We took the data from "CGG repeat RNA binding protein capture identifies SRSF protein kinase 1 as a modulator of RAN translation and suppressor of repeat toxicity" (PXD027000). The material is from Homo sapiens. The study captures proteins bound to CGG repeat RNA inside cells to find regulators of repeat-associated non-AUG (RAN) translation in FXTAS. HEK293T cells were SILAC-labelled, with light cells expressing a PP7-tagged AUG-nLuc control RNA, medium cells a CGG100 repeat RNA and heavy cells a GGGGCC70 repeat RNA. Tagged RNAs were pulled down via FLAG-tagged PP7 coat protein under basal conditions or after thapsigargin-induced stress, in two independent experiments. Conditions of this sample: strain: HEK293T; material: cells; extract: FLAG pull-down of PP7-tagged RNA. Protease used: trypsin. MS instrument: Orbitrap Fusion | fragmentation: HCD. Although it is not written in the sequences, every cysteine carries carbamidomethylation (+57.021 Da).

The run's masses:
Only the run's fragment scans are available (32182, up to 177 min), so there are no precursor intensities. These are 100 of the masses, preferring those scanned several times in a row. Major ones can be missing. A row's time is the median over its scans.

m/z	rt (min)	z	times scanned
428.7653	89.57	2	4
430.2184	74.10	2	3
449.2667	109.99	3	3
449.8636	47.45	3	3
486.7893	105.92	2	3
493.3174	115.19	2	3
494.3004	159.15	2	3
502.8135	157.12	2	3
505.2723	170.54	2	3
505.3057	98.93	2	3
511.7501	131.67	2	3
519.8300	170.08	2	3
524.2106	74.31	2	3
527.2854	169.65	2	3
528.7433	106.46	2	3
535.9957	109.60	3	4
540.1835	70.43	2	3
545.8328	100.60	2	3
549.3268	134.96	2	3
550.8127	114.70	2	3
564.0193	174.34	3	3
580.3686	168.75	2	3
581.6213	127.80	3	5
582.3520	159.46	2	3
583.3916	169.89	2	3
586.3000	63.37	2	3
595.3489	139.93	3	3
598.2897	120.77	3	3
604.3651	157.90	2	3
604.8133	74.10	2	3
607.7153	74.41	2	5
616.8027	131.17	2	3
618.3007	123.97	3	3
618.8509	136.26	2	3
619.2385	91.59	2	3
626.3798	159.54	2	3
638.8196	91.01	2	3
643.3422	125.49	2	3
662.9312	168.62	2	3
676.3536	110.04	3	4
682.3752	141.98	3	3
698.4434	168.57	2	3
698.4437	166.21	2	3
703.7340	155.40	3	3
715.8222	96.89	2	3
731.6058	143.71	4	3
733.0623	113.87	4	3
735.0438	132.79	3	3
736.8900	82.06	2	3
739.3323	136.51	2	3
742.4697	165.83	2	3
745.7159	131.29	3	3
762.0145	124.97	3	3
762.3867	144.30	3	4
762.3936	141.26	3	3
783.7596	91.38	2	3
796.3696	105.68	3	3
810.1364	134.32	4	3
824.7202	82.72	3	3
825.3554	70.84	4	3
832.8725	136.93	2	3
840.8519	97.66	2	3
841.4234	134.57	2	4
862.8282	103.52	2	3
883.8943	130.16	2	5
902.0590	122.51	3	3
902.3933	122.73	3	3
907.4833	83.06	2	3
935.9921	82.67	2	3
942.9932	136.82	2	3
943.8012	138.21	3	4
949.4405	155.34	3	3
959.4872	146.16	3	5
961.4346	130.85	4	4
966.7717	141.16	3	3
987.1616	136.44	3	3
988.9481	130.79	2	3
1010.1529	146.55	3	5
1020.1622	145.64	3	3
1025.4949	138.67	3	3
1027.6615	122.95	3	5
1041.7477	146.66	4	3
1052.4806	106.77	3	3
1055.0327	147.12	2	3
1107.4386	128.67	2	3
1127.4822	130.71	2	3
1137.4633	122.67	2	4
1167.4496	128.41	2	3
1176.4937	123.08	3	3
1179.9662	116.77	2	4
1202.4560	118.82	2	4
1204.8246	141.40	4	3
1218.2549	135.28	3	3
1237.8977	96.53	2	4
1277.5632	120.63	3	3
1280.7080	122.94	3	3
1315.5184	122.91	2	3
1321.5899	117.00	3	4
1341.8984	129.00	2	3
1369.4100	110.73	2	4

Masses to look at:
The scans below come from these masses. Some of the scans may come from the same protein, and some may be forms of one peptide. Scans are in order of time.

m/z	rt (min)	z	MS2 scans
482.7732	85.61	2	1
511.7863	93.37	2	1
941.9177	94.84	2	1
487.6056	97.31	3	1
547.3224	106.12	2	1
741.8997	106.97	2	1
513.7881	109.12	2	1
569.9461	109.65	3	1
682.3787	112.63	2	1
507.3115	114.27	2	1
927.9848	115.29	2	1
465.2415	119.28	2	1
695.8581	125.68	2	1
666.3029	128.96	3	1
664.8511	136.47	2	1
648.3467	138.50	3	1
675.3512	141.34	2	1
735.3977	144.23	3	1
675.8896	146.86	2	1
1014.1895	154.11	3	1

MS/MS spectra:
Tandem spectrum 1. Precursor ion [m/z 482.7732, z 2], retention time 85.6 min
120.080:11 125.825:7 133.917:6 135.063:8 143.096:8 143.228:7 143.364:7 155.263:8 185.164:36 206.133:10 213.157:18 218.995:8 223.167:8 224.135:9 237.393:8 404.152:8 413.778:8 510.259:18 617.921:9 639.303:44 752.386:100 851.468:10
Plausible peptides:
* LVIEEAER[Label:13C(6)] - 0.99
Identified fragments:
- a2, 185.164
- b2, 213.157
- y4, 510.259
- y5, 639.303
- y6, 752.386
- y7, 851.468

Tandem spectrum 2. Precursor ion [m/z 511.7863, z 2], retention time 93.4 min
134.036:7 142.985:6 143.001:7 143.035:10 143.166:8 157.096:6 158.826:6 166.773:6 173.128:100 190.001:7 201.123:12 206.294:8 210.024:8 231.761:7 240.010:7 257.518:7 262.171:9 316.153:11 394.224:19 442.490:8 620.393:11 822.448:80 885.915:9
Plausible peptides:
* TVSDLIDQK[Label:2H(4)] - 0.60
* something unlisted - 0.40
Identified fragments:
- a2, 173.128
- b2, 201.123
- y2-NH3, 262.171
- y3, 394.224
- y5, 620.393
- y7, 822.448

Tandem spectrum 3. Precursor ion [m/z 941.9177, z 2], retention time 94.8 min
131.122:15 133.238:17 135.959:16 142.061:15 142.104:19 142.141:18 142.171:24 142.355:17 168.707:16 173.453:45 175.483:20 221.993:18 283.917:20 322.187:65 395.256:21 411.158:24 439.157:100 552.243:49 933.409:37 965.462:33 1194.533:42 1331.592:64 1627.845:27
Plausible peptides:
* [Acetyl]-SGDHLHNDSQIEADFR - 0.90
Identified fragments:
- y2, 322.187
- a4, 411.158
- b4, 439.157
- b5, 552.243
- precursor-NH3 2+, 933.409
- y8, 965.462
- y10, 1194.533
- y11, 1331.592

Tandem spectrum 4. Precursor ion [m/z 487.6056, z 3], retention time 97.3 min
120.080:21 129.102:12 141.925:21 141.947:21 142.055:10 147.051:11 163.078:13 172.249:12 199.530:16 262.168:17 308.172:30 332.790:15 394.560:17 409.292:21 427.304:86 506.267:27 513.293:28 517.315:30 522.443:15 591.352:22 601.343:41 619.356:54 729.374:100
Plausible peptides:
* GIHPTIISESFQK[Label:2H(4)] - 0.90
Identified fragments:
- Imm-F, 120.080
- y2-NH3, 262.168
- b3, 308.172
- b5, 506.267
- y4, 513.293
- b6-H2O, 601.343
- b6, 619.356
- y6, 729.374

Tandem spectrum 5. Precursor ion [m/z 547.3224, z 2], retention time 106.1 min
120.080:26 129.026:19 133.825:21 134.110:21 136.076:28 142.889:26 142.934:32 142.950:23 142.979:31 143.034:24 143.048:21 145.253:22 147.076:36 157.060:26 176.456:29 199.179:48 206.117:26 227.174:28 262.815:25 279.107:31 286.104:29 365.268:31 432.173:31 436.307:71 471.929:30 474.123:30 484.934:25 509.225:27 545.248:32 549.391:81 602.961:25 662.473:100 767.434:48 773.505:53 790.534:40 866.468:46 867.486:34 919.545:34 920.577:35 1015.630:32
Plausible peptides:
* SSEQILATLK[Label:2H(4)] - 0.99
Identified fragments:
- y1-NH3, 134.110
- a2, 147.076
- b2-H2O, 157.060
- IL-CO internal, 199.179
- IL internal, 227.174
- b3-H2O, 286.104
- y3, 365.268
- b4, 432.173
- y4, 436.307
- b5, 545.248
- y5, 549.391
- y6, 662.473
- y7-NH3, 773.505
- y7, 790.534

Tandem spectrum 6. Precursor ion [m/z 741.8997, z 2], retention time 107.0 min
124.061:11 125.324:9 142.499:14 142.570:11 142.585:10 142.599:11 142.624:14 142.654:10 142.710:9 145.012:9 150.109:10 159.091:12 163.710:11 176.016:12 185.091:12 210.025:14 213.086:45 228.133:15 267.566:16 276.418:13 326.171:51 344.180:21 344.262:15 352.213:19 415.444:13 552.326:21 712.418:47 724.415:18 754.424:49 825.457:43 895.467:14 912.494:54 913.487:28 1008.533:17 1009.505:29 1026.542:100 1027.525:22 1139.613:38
Plausible peptides:
* ETLLNSATTSLNSK[Label:2H(4)] - 0.99
Identified fragments:
- b2-H2O, 213.086
- LN internal, 228.133
- b3-H2O, 326.171
- b3, 344.180
- y3, 352.213
- y5, 552.326
- y7, 754.424
- y8, 825.457
- y9-NH3, 895.467
- y9, 912.494
- y10-H2O, 1008.533
- y10-NH3, 1009.505
- y10, 1026.542
- y11, 1139.613

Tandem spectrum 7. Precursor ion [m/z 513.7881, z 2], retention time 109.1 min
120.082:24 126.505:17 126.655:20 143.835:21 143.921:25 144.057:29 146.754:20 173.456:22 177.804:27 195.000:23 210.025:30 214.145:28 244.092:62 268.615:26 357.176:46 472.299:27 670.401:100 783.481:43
Plausible peptides:
* NELPTVAFK[Label:13C(6)15N(2)] - 0.65
* something unlisted - 0.35
Identified fragments:
- Imm-F, 120.082
- b2, 244.092
- b3, 357.176
- y4, 472.299
- y6, 670.401
- y7, 783.481

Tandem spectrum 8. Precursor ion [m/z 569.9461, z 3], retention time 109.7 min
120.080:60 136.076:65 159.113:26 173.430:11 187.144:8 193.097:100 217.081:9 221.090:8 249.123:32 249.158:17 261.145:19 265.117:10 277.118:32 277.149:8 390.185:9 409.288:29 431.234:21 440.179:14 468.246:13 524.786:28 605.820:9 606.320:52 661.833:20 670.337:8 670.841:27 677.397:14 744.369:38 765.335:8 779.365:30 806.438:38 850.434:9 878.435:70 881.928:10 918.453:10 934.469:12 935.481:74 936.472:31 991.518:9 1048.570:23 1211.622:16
Plausible peptides:
* GYFEYIEENK[Label:2H(4)]YSR[Label:13C(6)] - 0.99
Identified fragments:
- Imm-F, 120.080
- Imm-Y, 136.076
- a2, 193.097
- b2, 221.090
- FE-CO internal, 249.123
- FE internal, 277.118
- y3, 431.234
- YFE internal, 440.179
- y7 2+, 468.246
- y8 2+, 524.786
- y9 2+, 606.320
- y10-H2O 2+, 661.833
- y10 2+, 670.841
- y5, 677.397
- y11 2+, 744.369
- y6, 806.438
- y7-NH3, 918.453
- y7, 935.481
- y8, 1048.570
- y9, 1211.622

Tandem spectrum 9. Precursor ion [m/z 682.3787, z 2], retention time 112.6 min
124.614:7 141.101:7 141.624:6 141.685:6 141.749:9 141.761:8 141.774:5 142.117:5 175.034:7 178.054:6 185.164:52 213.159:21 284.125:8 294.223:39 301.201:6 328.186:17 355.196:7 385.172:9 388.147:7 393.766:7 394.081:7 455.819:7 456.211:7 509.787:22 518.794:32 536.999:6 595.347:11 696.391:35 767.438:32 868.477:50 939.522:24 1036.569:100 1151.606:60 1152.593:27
Plausible peptides:
* VIDPATATSVDLR[Label:13C(6)] - 0.99
Identified fragments:
- a2, 185.164
- b2, 213.159
- DPA internal, 284.125
- y2, 294.223
- b3, 328.186
- DPAT internal, 385.172
- y10-H2O 2+, 509.787
- y10 2+, 518.794
- y5, 595.347
- y6, 696.391
- y7, 767.438
- y8, 868.477
- y9, 939.522
- y10, 1036.569
- y11, 1151.606

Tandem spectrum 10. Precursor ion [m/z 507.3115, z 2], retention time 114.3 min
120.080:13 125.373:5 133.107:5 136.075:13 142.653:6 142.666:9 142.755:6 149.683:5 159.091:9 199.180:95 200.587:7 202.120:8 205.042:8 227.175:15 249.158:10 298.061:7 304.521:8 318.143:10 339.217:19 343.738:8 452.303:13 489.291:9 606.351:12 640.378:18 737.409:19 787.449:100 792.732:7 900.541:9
Plausible peptides:
* LIFSTITSK[Label:2H(4)] - 0.99
Identified fragments:
- Imm-F, 120.080
- a2, 199.180
- b2, 227.175
- y3, 339.217
- y4, 452.303
- y6, 640.378
- y7, 787.449
- y8, 900.541

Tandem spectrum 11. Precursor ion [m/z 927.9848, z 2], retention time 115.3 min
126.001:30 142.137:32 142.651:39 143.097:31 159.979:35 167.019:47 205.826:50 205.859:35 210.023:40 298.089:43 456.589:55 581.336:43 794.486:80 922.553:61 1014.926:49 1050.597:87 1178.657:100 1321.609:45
Plausible peptides:
* VFSDEVQQQAQLSTIR[Label:13C(6)] - 0.90
Identified fragments:
- y7, 794.486
- y8, 922.553
- y9, 1050.597
- y10, 1178.657

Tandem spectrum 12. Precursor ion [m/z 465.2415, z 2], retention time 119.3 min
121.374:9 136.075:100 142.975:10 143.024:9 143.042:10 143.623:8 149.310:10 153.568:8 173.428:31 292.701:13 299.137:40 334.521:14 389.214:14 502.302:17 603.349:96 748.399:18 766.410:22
Plausible peptides:
* YYTLFGR[Label:13C(6)15N(4)] - 0.99
Identified fragments:
- Imm-Y, 136.075
- a2, 299.137
- y3, 389.214
- y4, 502.302
- y5, 603.349
- y6-H2O, 748.399
- y6, 766.410

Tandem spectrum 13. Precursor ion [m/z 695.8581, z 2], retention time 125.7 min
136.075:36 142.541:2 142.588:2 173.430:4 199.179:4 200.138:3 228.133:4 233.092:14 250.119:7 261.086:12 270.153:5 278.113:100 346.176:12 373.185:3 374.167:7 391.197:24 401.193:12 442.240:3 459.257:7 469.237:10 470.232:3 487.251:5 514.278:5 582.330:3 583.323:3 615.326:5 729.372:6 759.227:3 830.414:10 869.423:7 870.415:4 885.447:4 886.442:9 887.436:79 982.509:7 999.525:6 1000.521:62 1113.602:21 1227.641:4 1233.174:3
Plausible peptides:
* YNILGTNTIMDK[Label:13C(6)15N(2)] - 0.99
Identified fragments:
- Imm-Y, 136.075
- NI-CO internal, 200.138
- NI internal, 228.133
- a2, 250.119
- b2-NH3, 261.086
- y2, 270.153
- b2, 278.113
- TIM internal, 346.176
- b3-H2O, 373.185
- b3-NH3, 374.167
- b3, 391.197
- y3, 401.193
- b4-NH3, 487.251
- y4, 514.278
- y5, 615.326
- y6, 729.372
- y7, 830.414
- y8-H2O, 869.423
- y8-NH3, 870.415
- y8, 887.436
- y9-H2O, 982.509
- y9, 1000.521
- y10, 1113.602
- y11, 1227.641

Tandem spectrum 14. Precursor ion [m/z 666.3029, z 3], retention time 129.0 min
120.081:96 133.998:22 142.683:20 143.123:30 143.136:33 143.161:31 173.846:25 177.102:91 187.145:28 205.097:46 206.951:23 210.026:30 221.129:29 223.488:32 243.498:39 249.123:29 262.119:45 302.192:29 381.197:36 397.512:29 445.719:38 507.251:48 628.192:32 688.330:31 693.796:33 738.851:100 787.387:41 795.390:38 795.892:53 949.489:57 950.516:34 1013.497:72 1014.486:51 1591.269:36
Plausible peptides: unknown

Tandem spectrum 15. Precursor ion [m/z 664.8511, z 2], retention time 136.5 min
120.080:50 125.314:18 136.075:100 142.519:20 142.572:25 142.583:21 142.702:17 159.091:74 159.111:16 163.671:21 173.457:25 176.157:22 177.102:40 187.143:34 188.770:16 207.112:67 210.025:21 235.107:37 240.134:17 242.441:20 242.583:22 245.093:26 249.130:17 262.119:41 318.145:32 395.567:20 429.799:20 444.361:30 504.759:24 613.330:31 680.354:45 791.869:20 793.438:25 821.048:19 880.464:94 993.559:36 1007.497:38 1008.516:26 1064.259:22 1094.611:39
Plausible peptides:
* YATLSLFNTYK[Label:13C(6)15N(2)] - 0.99
Identified fragments:
- Imm-F, 120.080
- Imm-Y, 136.075
- a2, 207.112
- b2, 235.107
- FN internal, 262.119
- b3-H2O, 318.145
- y5, 680.354
- y6, 793.438
- y7, 880.464
- y8, 993.559
- y9, 1094.611

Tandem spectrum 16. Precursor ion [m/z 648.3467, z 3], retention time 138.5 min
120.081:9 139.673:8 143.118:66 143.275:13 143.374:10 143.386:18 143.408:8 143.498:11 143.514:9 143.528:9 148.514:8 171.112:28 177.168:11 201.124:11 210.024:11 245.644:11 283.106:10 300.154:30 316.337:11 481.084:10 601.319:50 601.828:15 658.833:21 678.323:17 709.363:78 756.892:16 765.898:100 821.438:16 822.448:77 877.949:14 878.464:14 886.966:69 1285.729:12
Plausible peptides:
* GIEILTDMSR[Label:13C(6)]PVELSDR[Label:13C(6)] - 0.90
Identified fragments:
- a2, 143.118
- b2, 171.112
- LS internal, 201.124
- b3, 300.154
- y10 2+, 601.319
- y11 2+, 658.833
- y12 2+, 709.363
- y13-H2O 2+, 756.892
- y13 2+, 765.898
- y7, 821.438
- y14 2+, 822.448
- y15-H2O 2+, 877.949
- y15 2+, 886.966

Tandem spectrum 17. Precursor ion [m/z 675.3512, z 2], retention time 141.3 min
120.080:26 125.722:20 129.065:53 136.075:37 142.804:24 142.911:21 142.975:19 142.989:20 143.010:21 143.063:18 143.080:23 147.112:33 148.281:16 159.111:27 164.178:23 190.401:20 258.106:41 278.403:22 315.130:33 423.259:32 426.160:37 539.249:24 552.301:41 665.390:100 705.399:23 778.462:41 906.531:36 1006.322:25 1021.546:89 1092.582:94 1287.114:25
Plausible peptides:
* GAEADQIIEYLK - 0.99
Identified fragments:
- b2, 129.065
- Imm-Y, 136.075
- y1, 147.112
- b3, 258.106
- ADQ internal, 315.130
- y3, 423.259
- b5-H2O, 426.160
- y4, 552.301
- y5, 665.390
- y6, 778.462
- y7, 906.531
- y8, 1021.546
- y9, 1092.582

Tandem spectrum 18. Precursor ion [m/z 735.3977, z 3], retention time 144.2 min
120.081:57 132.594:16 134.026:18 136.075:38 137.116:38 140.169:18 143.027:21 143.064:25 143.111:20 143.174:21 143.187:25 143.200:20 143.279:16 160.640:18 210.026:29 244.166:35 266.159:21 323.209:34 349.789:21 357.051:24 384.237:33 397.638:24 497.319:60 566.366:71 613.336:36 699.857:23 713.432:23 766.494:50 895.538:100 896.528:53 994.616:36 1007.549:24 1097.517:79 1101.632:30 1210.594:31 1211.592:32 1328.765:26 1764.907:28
Plausible peptides:
* K[Label:13C(6)15N(2)]LGGTIDDCELVEGLVLTQK[Label:13C(6)15N(2)] - 0.90
Identified fragments:
- y1-H2O, 137.116
- y2-NH3, 266.159
- y3, 384.237
- y4, 497.319
- y7, 766.494
- y8, 895.538
- y9, 994.616
- b10, 1097.517
- b11, 1210.594
- b11 isotope, 1211.592

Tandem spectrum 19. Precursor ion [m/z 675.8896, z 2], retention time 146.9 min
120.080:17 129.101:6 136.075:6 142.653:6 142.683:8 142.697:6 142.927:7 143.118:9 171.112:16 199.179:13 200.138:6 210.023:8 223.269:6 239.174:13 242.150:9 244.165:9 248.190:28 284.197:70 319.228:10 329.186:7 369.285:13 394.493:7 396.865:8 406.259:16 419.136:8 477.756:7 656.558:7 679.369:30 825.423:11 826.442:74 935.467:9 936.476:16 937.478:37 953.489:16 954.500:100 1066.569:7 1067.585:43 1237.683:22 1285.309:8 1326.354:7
Plausible peptides:
* IGLIQFCLSAPK[Label:2H(4)] - 0.99
Identified fragments:
- Imm-F, 120.080
- a2, 143.118
- b2, 171.112
- IQ internal, 242.150
- y2, 248.190
- b3, 284.197
- y3, 319.228
- y4, 406.259
- y8 2+, 477.756
- y6, 679.369
- y7, 826.442
- y8-NH3, 937.478
- y8, 954.500
- y9, 1067.585
- y11, 1237.683

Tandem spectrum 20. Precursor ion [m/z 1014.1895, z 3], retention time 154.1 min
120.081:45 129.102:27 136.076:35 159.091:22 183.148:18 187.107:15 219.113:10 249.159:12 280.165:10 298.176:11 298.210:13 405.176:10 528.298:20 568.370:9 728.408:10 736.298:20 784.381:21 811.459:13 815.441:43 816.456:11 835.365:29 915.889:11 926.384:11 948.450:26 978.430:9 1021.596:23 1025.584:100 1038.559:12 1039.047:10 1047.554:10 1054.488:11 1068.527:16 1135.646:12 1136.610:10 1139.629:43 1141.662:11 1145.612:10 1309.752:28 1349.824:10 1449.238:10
Plausible peptides:
* AFADAMEVIPSTLAENAGLNPISTVTELR[Label:13C(6)15N(4)] - 0.90
Identified fragments:
- Imm-F, 120.081
- b2, 219.113
- IPS-H2O internal, 280.165
- IPS internal, 298.176
- y2, 298.210
- b4, 405.176
- y4, 528.298
- y6, 728.408
- b7, 736.298
- y7, 815.441
- b8, 835.365
- b9, 948.450
- y9, 1025.584
- y10, 1139.629

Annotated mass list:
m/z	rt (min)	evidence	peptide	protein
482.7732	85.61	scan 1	LVIEEAER[Label:13C(6)]	CCT4
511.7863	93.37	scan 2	TVSDLIDQK[Label:2H(4)] (uncertain)	EIF3L, if the peptide is right
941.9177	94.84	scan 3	[Acetyl]-SGDHLHNDSQIEADFR	TOP1
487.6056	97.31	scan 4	GIHPTIISESFQK[Label:2H(4)]	CCT4
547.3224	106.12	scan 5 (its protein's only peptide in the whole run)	SSEQILATLK[Label:2H(4)]	PRPF19 (rests on one peptide)
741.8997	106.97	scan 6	ETLLNSATTSLNSK[Label:2H(4)]	CCT4
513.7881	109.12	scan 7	NELPTVAFK[Label:13C(6)15N(2)] (uncertain)	GNL3L, if the peptide is right
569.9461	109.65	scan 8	GYFEYIEENK[Label:2H(4)]YSR[Label:13C(6)]	HNRNPU
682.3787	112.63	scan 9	VIDPATATSVDLR[Label:13C(6)]	CCT4
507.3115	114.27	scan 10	LIFSTITSK[Label:2H(4)]	PSMC4
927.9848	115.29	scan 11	VFSDEVQQQAQLSTIR[Label:13C(6)]	EIF3L
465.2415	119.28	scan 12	YYTLFGR[Label:13C(6)15N(4)]	EPRS1
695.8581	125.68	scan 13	YNILGTNTIMDK[Label:13C(6)15N(2)]	HNRNPU
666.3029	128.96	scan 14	not assigned	-
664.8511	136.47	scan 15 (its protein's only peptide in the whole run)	YATLSLFNTYK[Label:13C(6)15N(2)]	PRRC2C (rests on one peptide)
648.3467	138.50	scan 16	GIEILTDMSR[Label:13C(6)]PVELSDR[Label:13C(6)]	CCT4
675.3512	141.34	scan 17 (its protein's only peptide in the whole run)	GAEADQIIEYLK	AIMP1 (rests on one peptide)
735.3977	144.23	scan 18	K[Label:13C(6)15N(2)]LGGTIDDCELVEGLVLTQK[Label:13C(6)15N(2)]	CCT4
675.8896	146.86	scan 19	IGLIQFCLSAPK[Label:2H(4)]	CCT4
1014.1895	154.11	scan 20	AFADAMEVIPSTLAENAGLNPISTVTELR[Label:13C(6)15N(4)]	CCT4

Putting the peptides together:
- Scans 1, 4, 6, 9, 16, 18, 19 and 20: 8 peptides of T-complex protein 1 subunit delta (CCT4, P50991). These scans cover residues 127-139, 144-174, 194-206, 213-232, 246-257, 396-403 and 453-481 of its 539 residues.
- Scans 8 and 13: 2 peptides of Heterogeneous nuclear ribonucleoprotein U (HNRNPU, Q00839). These scans cover residues 256-268 and 525-536 of its 825 residues.